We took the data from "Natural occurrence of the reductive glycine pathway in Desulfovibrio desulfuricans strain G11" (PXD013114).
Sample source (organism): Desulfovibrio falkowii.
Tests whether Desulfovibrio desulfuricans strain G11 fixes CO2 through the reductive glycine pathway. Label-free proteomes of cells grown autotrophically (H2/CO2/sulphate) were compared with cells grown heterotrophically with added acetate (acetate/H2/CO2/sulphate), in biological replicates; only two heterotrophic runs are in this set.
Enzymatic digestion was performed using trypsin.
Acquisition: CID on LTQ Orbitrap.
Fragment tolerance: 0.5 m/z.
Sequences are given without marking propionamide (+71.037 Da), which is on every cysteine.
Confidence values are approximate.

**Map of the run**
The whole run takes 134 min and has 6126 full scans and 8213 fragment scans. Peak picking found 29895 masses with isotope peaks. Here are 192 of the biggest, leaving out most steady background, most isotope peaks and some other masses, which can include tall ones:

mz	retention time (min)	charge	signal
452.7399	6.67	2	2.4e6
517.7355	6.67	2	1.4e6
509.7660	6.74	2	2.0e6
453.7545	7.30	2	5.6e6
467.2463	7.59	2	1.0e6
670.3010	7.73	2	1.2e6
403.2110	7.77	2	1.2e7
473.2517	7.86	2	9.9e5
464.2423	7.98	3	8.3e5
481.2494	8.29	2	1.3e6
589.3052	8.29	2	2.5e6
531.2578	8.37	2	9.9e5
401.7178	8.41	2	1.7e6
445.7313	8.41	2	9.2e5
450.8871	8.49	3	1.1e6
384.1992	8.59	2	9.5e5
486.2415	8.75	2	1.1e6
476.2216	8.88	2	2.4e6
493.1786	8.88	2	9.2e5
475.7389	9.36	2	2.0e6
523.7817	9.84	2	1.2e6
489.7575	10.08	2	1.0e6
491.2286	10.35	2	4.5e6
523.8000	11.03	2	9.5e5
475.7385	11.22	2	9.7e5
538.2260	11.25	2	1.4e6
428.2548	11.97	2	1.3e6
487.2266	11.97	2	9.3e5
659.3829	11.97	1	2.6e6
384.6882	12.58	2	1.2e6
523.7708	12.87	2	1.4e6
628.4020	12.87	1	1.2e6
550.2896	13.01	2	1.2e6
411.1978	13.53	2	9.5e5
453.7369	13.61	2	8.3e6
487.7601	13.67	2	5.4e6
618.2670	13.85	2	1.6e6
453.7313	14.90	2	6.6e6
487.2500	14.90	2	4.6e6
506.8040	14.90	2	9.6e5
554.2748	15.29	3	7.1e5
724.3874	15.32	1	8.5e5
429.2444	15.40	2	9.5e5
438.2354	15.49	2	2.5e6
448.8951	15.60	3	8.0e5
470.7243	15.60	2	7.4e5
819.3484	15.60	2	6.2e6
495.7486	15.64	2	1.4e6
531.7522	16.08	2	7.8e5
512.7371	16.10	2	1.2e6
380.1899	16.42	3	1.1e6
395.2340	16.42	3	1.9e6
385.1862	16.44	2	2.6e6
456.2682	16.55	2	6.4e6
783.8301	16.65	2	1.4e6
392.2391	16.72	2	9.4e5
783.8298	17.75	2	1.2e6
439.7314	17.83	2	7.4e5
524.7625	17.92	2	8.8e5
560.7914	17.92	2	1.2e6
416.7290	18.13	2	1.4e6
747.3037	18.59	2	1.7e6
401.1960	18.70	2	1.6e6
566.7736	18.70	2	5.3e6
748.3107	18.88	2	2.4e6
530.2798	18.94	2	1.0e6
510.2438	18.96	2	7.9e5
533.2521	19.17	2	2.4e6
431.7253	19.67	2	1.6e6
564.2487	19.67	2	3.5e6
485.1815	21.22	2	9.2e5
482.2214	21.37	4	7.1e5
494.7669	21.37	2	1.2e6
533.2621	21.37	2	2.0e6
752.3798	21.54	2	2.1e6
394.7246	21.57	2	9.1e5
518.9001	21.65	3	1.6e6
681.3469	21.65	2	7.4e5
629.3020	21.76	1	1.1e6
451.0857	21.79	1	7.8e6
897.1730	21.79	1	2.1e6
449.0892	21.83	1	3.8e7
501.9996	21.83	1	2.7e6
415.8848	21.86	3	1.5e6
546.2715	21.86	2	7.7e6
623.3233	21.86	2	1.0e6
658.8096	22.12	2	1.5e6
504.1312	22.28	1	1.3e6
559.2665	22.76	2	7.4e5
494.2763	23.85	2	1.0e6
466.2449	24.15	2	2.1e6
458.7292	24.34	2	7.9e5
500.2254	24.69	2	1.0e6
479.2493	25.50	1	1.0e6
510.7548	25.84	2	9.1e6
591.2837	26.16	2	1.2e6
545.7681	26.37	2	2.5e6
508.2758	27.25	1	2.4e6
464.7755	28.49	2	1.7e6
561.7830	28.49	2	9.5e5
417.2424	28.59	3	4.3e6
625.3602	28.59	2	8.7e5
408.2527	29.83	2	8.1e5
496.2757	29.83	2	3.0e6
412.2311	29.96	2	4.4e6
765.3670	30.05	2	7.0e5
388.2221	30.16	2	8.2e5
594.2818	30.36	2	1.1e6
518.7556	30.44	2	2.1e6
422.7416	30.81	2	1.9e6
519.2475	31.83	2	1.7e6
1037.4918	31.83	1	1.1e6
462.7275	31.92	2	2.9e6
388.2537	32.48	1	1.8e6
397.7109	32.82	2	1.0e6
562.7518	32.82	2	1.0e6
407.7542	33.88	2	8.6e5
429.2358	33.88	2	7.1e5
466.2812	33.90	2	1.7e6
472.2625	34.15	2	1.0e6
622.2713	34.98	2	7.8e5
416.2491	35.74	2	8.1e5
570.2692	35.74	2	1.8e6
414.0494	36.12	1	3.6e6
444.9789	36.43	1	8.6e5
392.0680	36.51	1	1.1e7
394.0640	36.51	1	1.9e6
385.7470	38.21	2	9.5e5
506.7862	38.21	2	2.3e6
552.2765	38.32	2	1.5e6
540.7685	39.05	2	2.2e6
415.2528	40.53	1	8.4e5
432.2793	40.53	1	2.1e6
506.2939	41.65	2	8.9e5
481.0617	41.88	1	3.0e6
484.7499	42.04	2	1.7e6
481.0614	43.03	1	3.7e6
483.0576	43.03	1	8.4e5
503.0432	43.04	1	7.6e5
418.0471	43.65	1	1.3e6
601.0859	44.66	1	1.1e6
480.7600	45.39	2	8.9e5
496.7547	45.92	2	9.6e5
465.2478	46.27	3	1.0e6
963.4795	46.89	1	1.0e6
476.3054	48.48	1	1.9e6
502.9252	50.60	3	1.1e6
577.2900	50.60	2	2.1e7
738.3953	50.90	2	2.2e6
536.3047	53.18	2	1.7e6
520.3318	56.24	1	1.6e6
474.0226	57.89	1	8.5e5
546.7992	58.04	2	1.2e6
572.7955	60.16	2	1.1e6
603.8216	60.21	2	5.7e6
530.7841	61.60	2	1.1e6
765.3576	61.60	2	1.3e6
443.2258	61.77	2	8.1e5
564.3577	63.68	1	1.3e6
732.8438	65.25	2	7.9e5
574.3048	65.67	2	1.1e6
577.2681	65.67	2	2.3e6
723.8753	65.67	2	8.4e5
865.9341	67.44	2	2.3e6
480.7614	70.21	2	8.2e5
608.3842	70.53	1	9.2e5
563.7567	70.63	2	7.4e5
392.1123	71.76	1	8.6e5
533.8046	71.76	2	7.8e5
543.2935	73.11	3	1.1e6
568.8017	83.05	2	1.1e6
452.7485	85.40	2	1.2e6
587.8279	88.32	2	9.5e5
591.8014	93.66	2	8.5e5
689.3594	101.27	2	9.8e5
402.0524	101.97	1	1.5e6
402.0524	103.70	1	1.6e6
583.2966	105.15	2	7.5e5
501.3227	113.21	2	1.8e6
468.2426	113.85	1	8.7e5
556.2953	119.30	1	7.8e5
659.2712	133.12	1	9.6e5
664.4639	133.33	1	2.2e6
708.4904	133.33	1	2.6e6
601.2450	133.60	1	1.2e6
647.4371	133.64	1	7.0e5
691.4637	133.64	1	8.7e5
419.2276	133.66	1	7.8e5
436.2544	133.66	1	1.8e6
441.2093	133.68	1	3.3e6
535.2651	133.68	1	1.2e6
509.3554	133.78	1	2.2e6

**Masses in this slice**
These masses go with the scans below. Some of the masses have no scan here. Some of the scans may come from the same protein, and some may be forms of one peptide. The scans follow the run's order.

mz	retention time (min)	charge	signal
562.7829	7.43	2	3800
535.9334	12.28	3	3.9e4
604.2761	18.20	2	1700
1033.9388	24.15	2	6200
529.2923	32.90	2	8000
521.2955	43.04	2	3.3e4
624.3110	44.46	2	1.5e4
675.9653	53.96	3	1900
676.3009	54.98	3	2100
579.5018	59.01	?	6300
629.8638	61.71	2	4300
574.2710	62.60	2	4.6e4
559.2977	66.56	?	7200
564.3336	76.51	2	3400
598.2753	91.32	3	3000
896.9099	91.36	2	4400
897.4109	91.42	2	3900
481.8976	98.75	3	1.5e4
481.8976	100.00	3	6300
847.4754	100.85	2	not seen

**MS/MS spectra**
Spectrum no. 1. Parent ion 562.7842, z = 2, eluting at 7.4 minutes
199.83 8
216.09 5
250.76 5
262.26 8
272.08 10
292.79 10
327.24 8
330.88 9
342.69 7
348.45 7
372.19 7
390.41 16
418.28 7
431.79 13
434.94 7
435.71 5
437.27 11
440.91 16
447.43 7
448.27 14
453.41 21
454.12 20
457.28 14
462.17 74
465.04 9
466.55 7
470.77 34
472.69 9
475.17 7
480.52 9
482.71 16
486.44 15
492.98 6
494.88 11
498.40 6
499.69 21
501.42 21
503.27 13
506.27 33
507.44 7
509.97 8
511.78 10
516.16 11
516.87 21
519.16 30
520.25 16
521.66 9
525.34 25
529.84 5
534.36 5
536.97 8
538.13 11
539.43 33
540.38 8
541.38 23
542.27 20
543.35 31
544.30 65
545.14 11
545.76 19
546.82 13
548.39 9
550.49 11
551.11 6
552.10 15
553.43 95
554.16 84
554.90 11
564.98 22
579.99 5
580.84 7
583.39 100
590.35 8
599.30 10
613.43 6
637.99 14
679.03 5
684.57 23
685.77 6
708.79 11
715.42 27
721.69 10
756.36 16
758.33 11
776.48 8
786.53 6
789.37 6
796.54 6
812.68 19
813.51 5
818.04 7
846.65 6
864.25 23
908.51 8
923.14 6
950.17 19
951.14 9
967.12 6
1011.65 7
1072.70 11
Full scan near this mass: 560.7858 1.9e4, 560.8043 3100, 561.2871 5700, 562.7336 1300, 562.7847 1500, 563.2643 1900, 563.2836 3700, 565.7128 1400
Peak annotations: y3 +HCR = 486.44, y4 +P = 583.39, y5 +T = 684.57, y6 +Q = 812.68, y7(2+) +Q = 470.77, y8 +A = 1011.65, y8(2+) = 506.27, b7 = 776.48, b5-17 = 525.34, precursor-18(2+) = 553.43, y6 13C = 813.51
Match: LAQQTPHCR [very strong]

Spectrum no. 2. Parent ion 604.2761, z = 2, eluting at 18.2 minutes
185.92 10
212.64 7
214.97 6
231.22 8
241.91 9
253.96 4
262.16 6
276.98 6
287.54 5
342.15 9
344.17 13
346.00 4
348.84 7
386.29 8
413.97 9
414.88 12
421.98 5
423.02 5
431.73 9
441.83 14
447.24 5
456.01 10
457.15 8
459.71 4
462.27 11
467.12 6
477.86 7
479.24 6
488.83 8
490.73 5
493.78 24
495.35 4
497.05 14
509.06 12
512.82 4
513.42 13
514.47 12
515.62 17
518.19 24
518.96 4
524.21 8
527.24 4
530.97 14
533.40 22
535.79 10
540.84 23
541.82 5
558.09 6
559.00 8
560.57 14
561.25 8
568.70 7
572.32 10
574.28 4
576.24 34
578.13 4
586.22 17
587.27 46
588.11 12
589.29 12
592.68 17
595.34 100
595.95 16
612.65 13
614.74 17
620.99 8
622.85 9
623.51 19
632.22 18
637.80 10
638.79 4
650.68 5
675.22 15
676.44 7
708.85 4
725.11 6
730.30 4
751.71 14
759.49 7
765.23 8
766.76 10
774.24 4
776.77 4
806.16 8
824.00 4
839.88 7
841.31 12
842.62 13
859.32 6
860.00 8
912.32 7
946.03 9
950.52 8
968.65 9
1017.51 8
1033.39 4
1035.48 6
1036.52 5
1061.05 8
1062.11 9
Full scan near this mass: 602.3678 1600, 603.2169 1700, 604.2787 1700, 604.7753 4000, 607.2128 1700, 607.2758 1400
Peak annotations: y2 +DK = 262.16, y4 +IS = 462.27, y5 +N = 576.24, y6 +V = 675.22, y10 = 1035.48, y10(2+) = 518.19, b7 = 632.22, b9 +NI = 859.32, b3-18 = 241.91, b5-18 = 413.97, b9-18 = 841.31, precursor-18(2+) = 595.34
Match: GDSGDTVNISDK [very strong]

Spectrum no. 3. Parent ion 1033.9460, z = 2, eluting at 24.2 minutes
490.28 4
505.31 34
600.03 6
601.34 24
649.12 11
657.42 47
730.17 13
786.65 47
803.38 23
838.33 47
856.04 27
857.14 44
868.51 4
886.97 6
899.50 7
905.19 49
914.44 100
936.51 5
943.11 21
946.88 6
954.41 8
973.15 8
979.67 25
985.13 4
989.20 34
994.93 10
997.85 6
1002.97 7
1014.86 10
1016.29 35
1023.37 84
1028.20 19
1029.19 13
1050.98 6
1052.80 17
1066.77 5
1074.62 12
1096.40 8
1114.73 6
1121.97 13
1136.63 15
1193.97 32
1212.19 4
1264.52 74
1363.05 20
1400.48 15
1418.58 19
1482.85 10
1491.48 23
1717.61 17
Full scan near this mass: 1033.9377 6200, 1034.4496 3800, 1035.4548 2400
Peak annotations: y5 = 505.31, y7 +GS = 649.12, y10 +GDD = 936.51, y11 +S = 1023.37, y12 +L = 1136.63, y14 +AG = 1264.52, y16 +QV = 1491.48, y20(2+) = 905.19, b8 = 803.38, b15 = 1418.58, b10-17 = 914.44, b12-17 = 1114.73, b15-18 = 1400.48, b19-17 = 1717.61
Match: QESSGSQVAGLSGDDGSDGGEK [strong]

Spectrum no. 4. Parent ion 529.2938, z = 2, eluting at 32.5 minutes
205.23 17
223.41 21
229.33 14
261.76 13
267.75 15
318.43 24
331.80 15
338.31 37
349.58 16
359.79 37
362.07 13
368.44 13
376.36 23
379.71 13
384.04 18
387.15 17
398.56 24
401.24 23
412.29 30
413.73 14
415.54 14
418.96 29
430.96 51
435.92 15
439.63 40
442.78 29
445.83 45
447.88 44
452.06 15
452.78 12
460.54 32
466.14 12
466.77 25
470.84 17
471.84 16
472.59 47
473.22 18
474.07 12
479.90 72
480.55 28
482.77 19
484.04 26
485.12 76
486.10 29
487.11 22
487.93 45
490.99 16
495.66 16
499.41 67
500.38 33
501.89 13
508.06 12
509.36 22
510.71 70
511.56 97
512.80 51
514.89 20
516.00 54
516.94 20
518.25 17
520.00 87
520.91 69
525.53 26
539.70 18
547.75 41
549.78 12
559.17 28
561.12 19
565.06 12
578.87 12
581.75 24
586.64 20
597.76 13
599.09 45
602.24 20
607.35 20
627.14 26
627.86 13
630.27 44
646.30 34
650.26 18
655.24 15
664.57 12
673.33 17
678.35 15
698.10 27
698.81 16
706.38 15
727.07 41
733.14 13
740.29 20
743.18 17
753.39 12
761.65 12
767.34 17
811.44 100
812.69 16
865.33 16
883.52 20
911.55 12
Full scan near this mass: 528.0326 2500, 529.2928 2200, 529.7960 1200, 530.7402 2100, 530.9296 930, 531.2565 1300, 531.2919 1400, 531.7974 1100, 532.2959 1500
Peak annotations: y5 = 499.41, y6 +Q = 627.14, y7 +A = 698.10, y8 +L = 811.44, y9(2+) +M[Oxidation] = 479.90, b4 = 430.96, b5 +Q = 559.17, b6 +A = 630.27, b7 +P = 727.07, b9-18 = 865.33, precursor-18(2+) = 520.00
Match: VM[Oxidation]LAQAPGVR [very strong]

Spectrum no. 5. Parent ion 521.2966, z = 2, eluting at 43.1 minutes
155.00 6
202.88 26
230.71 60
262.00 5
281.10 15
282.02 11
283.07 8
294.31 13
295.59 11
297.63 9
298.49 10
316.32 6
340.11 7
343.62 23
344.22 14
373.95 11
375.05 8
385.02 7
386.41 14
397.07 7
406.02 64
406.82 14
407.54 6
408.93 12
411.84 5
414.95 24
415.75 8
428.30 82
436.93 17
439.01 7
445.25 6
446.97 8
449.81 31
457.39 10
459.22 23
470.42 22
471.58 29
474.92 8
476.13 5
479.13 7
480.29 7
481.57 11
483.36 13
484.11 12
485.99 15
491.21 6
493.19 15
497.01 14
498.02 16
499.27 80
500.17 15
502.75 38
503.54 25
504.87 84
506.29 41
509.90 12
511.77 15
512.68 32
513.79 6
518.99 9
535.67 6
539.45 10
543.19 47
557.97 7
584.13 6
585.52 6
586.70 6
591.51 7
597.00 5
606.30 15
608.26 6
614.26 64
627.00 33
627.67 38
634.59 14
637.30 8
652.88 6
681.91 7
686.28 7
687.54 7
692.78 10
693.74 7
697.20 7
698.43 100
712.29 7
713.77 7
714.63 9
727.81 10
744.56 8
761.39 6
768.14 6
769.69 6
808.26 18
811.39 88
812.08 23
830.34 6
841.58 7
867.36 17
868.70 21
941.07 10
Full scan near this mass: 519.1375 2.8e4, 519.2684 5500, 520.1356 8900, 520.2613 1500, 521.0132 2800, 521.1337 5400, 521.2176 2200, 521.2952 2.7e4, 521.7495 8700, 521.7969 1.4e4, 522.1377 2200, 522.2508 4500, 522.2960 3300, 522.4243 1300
Relative to scan 4, the neutral mass is about 15.99 Da lighter. The peaks in common include scan 4's y5, y6, y7 and y8. Moved by the same mass: scan 4's b5 to 543.19, b6 to 614.26.
Peak annotations: y4 = 428.30, y5 +A = 499.27, y6 +Q = 627.00, y7 +A = 698.43, y8 +L = 811.39, y8(2+) = 406.02, b3 +VML = 344.22, b5 +AQ = 543.19, b6 +A = 614.26, b9 +PGV = 867.36, b4-18 = 397.07, y5 13C = 500.17
Match: VMLAQAPGVR [very strong]

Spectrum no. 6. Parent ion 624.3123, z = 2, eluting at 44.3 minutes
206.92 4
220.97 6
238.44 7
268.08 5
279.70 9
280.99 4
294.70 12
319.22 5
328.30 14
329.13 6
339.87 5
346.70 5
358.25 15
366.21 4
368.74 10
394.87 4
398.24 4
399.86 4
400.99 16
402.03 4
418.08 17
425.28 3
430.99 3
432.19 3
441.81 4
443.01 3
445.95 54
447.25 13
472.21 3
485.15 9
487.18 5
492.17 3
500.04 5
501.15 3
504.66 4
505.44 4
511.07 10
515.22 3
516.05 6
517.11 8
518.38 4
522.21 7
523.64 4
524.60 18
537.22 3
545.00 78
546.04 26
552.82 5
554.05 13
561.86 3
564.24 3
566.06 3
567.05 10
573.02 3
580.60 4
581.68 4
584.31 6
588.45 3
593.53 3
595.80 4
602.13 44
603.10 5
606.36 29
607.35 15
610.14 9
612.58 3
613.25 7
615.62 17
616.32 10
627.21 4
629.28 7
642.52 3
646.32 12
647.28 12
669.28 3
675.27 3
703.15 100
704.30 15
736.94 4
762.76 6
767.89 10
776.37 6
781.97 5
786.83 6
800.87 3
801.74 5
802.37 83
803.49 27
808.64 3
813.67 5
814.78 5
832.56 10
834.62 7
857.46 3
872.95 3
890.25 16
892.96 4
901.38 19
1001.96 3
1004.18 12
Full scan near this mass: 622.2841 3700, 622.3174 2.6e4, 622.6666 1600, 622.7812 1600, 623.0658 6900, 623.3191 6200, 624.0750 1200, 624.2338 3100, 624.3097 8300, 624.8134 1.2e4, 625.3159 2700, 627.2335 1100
Peak annotations: y3 +NPK = 358.25, y4 +N = 472.21, y5 +C = 646.32, y6 +G = 703.15, y7 +V = 802.37, y8 +V = 901.38, b5 = 445.95, b6 +V = 545.00, b7 +G = 602.13, b8 +C = 776.37, b9 +N = 890.25, b10 +N = 1004.18, a5 = 418.08, b6 13C = 546.04, b7 13C = 603.10, y6 13C = 704.30, y7 13C = 803.49
Match: GFAAVVGCNNPK [very strong]

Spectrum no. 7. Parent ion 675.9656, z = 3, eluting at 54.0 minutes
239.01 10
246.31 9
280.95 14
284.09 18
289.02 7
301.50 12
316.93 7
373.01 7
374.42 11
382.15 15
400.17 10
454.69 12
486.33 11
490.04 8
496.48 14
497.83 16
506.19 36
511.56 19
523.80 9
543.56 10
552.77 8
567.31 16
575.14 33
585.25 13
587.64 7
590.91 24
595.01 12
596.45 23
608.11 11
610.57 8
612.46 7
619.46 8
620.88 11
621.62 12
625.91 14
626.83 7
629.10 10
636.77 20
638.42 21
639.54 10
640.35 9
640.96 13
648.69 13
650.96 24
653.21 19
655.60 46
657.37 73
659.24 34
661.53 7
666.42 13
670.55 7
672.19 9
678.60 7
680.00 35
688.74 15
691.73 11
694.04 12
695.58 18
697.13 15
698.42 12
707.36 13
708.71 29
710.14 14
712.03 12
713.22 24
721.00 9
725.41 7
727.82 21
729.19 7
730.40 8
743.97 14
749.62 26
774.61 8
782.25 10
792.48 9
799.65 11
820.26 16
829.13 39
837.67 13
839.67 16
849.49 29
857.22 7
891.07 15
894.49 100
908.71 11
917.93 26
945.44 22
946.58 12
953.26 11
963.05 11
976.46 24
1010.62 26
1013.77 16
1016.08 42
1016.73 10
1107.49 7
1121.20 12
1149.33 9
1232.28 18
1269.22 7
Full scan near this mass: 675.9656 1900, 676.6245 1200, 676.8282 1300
Peak annotations: y2 +AR = 246.31, y5 +LHA = 567.31, y6 +M = 698.42, y7 +T = 799.65, y9 +PN = 1010.62, y9(2+) = 506.19, y15(2+) = 829.13, y16(2+) +M = 894.49, y17(2+) +H = 963.05, b8 = 945.44, b13(2+) = 730.40, b16(2+) +LHA = 891.07, b8 13C = 946.58
Match: THMGCDNDAPNTMLHAAR [strong]

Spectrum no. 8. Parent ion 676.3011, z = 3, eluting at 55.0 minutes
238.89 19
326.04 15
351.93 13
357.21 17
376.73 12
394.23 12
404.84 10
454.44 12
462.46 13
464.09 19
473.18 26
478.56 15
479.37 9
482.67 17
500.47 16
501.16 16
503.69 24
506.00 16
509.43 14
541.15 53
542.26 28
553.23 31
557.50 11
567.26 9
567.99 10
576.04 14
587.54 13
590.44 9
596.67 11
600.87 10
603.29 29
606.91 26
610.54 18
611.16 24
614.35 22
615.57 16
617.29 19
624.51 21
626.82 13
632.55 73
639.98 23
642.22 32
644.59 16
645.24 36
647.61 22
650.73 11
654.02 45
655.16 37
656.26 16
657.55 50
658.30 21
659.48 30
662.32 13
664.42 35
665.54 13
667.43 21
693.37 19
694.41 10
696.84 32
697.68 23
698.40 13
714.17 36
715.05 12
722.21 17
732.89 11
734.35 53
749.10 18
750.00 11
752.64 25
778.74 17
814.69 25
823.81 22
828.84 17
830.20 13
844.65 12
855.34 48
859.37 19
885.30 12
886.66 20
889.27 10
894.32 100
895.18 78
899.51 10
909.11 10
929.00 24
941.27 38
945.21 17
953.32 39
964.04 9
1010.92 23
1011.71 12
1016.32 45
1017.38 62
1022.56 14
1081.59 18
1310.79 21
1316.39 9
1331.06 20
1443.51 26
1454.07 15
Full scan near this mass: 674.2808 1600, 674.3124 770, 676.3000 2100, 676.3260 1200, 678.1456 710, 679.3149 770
Peak annotations: y4 = 454.44, y5 +L = 567.26, y6 +M = 698.40, y9(2+) +PNT = 506.00, y10 +A = 1081.59, y10(2+) = 541.15, y12 +ND = 1310.79, y15(2+) +GCD = 828.84, y15(3+) = 553.23, y16(2+) +M = 894.32, b7 = 830.20, b8 +D = 945.21, b8(2+) = 473.18, b9 +A = 1016.32, b10(2+) +P = 557.50, b11(2+) +N = 614.35, b15(2+) = 855.34
Match: THMGCDNDAPNTMLHAAR isolated at M+1 [very strong]

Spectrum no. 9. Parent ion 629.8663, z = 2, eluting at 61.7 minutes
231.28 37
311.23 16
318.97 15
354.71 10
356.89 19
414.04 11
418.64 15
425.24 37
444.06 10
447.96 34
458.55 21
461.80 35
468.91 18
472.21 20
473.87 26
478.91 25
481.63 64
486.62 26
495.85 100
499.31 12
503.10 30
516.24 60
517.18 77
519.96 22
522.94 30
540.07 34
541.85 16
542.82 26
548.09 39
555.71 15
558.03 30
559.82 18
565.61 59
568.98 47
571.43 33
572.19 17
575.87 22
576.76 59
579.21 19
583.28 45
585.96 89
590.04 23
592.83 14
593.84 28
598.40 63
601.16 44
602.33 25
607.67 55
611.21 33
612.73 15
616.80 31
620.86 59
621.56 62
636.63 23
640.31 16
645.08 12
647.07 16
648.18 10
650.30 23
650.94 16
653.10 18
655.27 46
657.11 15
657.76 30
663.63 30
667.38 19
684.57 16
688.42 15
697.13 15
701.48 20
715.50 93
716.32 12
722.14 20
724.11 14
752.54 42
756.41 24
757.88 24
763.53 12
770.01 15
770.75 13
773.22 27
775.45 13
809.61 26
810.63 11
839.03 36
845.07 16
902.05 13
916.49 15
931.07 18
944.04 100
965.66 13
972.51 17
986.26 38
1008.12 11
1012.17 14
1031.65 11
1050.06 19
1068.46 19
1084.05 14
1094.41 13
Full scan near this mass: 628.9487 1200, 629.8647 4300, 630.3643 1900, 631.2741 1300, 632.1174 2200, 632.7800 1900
Peak annotations: y9 = 1031.65, y9(2+) = 516.24, b5-17 = 472.21, precursor-18(2+) = 620.86
Match: GAVNFISRVPAK [very strong]

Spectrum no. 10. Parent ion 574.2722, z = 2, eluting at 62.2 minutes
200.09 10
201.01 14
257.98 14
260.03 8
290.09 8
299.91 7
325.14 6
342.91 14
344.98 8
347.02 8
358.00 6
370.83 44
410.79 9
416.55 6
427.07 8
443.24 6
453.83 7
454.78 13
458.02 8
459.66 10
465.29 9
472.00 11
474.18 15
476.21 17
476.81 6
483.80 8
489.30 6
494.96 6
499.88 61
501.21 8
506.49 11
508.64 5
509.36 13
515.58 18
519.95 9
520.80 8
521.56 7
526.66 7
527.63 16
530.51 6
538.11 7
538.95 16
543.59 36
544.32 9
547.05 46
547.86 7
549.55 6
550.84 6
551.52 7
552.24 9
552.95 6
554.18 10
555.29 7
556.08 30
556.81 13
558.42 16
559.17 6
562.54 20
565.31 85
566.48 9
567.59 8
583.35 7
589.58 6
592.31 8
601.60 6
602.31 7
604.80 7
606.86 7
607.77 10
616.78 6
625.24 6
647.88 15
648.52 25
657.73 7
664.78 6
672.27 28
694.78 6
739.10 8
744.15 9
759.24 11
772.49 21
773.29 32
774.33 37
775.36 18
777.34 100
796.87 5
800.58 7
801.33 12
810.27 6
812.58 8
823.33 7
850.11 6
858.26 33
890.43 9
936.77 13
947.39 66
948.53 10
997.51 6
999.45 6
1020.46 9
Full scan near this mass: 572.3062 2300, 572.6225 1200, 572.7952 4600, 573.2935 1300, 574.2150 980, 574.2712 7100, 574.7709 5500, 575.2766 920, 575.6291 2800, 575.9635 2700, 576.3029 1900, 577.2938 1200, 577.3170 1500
Peak annotations: y2 +DR = 290.09, y3 +W = 476.21, y4 +A = 547.05, y6 +ET = 777.34, y7 +I = 890.43, y8 +G = 947.39, y8(2+) = 474.18, b2 +AE = 201.01, b3 +G = 257.98, b4 +I = 370.83, b5 +E = 499.88, b7 +TA = 672.27, b8 +W = 858.26, y3-18 = 458.02, y6-18 = 759.24, precursor-18(2+) = 565.31, y4 13C = 547.86, y8 13C = 948.53
Match: AEGIETAWDR [very strong]

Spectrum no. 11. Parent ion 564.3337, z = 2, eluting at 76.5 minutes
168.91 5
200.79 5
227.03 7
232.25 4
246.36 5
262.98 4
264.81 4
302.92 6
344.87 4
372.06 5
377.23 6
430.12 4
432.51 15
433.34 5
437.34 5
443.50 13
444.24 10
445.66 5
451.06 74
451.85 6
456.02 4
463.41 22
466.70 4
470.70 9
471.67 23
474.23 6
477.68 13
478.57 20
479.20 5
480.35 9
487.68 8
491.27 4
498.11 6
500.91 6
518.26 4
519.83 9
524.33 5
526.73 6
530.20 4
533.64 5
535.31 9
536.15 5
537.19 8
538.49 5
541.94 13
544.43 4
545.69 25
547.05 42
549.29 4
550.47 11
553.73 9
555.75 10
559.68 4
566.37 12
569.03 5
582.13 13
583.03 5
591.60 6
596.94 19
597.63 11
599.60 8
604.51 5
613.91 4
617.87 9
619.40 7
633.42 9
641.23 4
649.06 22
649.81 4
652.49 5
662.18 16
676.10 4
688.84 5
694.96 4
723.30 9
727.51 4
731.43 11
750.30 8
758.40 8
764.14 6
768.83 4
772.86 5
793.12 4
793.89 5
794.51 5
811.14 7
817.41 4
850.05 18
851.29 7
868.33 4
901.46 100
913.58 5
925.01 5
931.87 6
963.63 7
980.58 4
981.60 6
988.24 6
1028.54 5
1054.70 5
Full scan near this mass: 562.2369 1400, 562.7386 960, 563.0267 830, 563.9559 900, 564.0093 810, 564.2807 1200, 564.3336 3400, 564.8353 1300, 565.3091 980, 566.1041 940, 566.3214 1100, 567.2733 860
Peak annotations: none
Match: no reliable match

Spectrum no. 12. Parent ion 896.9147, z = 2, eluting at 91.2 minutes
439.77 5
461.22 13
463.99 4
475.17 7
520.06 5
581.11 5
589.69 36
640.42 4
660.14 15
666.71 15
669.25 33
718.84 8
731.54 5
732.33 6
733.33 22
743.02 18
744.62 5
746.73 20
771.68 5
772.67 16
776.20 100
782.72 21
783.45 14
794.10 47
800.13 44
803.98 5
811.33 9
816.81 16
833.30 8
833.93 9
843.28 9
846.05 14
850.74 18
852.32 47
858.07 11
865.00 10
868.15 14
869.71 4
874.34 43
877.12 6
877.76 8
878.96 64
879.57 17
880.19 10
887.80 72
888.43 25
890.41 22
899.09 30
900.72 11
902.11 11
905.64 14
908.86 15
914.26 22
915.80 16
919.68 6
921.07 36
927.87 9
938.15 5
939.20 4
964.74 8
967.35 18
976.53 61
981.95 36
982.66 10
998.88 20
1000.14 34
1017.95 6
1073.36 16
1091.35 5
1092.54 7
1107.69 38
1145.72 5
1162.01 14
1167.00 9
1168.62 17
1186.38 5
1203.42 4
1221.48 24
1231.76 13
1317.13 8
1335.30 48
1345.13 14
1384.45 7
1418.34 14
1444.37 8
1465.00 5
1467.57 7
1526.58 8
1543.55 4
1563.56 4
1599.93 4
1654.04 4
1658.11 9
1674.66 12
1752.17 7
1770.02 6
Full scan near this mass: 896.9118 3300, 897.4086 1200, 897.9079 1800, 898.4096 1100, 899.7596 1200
Peak annotations: y4 = 461.22, y6 +WE = 776.20, y8 +SI = 976.53, y9 +M = 1107.69, y10 +N = 1221.48, y11 +N = 1335.30, y13 +DI = 1563.56, b6-17 = 669.25, b10-17 = 1186.38, precursor-18(2+) = 887.80
Match: QTDINNMSIWEDAQK [very strong]

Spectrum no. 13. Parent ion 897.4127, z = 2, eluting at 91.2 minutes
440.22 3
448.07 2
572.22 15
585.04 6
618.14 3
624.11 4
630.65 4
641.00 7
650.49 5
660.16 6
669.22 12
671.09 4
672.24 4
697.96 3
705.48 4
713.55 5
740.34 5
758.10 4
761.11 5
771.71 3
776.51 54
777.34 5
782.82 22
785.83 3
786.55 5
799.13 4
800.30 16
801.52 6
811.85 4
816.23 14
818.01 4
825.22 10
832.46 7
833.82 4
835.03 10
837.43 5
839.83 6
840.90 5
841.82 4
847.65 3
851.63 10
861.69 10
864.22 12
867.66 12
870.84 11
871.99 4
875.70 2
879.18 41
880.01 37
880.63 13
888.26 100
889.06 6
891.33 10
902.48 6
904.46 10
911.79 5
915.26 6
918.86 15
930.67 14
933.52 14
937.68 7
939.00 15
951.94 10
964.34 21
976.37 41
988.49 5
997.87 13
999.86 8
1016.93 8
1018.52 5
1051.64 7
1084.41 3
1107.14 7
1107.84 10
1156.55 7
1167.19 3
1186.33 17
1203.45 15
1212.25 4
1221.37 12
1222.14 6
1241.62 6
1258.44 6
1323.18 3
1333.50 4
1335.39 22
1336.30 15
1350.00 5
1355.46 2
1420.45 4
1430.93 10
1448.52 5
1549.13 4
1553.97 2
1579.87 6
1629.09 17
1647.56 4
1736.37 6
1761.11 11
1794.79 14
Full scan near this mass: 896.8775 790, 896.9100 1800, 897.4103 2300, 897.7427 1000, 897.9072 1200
Peak annotations: y6 = 776.51, y8 +SI = 976.37, y10 +NM = 1221.37, y11 +N = 1335.39, y12 +I = 1448.52, y13(2+) +D = 782.82, b5 = 572.22, b10 = 1203.45, y14-17 = 1647.56, b4-18 = 440.22, b6-17 = 669.22, b7-17 = 800.30, precursor-18(2+) = 888.26, y6 13C = 777.34, y11 13C = 1336.30
Match: QTDINNMSIWEDAQK isolated at M+1 [weak]; QTDIN[Deamidated]NMSIWEDAQK [very weak]; QTDINN[Deamidated]MSIWEDAQK [very weak]

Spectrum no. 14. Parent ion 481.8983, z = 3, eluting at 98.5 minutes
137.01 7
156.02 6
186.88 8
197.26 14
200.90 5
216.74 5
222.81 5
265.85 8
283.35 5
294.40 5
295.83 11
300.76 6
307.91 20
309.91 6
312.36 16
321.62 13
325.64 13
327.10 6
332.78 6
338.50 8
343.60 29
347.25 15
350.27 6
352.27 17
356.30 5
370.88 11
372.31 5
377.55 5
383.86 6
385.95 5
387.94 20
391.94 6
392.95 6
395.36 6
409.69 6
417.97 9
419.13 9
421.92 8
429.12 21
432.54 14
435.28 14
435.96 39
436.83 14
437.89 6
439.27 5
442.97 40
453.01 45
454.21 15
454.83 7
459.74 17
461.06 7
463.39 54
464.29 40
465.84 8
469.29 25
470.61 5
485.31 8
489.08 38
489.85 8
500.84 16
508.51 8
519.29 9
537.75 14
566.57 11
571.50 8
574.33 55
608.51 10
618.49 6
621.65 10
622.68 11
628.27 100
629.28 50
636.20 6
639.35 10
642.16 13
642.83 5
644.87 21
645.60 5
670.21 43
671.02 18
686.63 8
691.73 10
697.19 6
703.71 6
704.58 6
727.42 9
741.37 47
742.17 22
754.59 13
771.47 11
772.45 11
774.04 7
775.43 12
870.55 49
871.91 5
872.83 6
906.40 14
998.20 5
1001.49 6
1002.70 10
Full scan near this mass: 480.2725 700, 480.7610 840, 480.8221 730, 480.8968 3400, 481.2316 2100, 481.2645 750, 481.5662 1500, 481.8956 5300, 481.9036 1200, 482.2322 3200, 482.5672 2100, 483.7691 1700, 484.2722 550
Peak annotations: y2 +HR = 312.36, y3 +M = 442.97, y4 +M = 574.33, y5(2+) +E = 352.27, y6(2+) +A = 387.94, y11(3+) = 463.39, b6 = 670.21, b7 +A = 741.37, b8 +E = 870.55, b8(2+) = 435.96, b9 +M = 1001.49, b6 13C = 671.02
Match: GVDREIAEMMHR [strong]

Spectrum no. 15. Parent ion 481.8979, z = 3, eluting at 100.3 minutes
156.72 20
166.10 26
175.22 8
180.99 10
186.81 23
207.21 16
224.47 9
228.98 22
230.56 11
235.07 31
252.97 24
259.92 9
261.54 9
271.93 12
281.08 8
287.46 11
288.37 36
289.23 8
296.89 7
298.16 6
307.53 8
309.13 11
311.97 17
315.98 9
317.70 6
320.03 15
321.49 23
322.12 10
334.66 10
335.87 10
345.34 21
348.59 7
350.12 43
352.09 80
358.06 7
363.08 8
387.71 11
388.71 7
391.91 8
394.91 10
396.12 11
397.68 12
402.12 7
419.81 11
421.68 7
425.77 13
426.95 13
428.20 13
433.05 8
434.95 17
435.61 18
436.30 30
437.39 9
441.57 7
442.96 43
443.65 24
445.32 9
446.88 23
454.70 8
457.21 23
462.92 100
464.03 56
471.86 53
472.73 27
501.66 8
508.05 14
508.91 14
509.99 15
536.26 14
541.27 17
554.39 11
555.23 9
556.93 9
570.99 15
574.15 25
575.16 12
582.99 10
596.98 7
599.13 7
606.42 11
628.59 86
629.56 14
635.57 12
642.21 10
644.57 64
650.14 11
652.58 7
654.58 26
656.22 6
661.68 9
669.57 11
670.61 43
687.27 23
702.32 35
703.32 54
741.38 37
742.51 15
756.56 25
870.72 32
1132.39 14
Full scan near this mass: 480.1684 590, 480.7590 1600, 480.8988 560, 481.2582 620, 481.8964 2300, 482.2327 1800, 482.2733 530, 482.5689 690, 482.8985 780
Same precursor as scan 14, but 2 min later. Shared peaks include scan 14's b6, b7, y3, y4, y5(2+), y6(2+) and y11(3+).
Peak annotations: y1 +R = 175.22, y3 +MH = 442.96, y4 +M = 574.15, y5 +E = 703.32, y5(2+) = 352.09, y6(2+) +A = 387.71, y8(2+) +EI = 508.91, y10(2+) +DR = 644.57, y11(3+) +V = 462.92, b6 = 670.61, b6(2+) = 335.87, b7 +A = 741.38, b10 +EMM = 1132.39, b11(2+) or y10-18(2+) = 635.57, y4 13C = 575.16, b7 13C = 742.51
Match: GVDREIAEMMHR [very strong]

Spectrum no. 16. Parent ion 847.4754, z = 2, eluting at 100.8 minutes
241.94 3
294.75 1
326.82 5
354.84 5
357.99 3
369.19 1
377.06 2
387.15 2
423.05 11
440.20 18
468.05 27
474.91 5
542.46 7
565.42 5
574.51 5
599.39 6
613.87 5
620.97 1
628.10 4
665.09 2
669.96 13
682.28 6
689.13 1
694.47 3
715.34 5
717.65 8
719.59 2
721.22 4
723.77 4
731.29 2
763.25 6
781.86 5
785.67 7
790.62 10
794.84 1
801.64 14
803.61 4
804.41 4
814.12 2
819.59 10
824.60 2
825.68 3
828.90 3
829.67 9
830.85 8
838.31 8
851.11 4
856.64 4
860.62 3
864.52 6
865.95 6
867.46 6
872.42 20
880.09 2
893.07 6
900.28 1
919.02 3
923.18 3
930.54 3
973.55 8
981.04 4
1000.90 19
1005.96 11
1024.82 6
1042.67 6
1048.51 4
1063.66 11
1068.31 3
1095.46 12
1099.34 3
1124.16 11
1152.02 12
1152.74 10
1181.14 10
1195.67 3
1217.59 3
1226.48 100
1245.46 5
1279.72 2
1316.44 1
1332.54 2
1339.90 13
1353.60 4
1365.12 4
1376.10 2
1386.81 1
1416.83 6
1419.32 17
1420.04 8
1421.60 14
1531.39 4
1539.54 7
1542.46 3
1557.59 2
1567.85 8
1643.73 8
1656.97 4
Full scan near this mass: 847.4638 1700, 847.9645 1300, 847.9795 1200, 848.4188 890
Peak annotations: y5 = 542.46, y6 +G = 599.39, y8 +MA = 801.64, y9 +A = 872.42, y13 = 1226.48, y13(2+) = 613.87, y14 +L = 1339.90, b3 +AGL = 241.94, b5 +LL = 468.05, b7 +PE = 694.47, b12 = 1095.46, b13 +G = 1152.74, a5 = 440.20, precursor-18(2+) = 838.31
Match: AGLLLPEGAAMAGPGLQK [strong]

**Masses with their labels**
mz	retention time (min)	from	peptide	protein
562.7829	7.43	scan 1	LAQQTPHCR	cooS
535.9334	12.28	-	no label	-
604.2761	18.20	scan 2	GDSGDTVNISDK	FlxA-like protein (A0ABQ0E9X6)
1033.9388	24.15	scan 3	QESSGSQVAGLSGDDGSDGGEK	FlxA-like protein (A0ABQ0E9X6)
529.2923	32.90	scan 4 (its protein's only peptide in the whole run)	VM[Oxidation]LAQAPGVR	asd (rests on one peptide)
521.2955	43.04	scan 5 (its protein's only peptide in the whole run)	VMLAQAPGVR	asd (rests on one peptide)
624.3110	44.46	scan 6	GFAAVVGCNNPK	cooS
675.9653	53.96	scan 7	THMGCDNDAPNTMLHAAR	cooS
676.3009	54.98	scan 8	THMGCDNDAPNTMLHAAR isolated at M+1	cooS
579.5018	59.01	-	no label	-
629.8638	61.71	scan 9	GAVNFISRVPAK	cooS
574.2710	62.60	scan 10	AEGIETAWDR	cooS
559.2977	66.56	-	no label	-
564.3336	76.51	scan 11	no label	-
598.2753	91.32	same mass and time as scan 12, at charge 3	QTDINNMSIWEDAQK	cooS
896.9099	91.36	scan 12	QTDINNMSIWEDAQK	cooS
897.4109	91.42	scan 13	QTDINNMSIWEDAQK isolated at M+1 (uncertain)	cooS
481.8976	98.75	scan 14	GVDREIAEMMHR	cooS
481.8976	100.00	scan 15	GVDREIAEMMHR	cooS
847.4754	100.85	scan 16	AGLLLPEGAAMAGPGLQK	cooS

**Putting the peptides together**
- Scans 1, 6, 7, 8, 9, 10, 12, 13, 14, 15 and 16: 8 peptides of Carbon monoxide dehydrogenase (cooS, A0ABQ0EAV4). These scans cover residues 5-19, 26-44, 166-177, 191-220, 443-454 and 488-505 of its 631 residues.
- Scans 2 and 3: 2 peptides of FlxA-like protein (Defa_19040, A0ABQ0E9X6). These scans cover residues 34-45 and 70-91 of its 163 residues.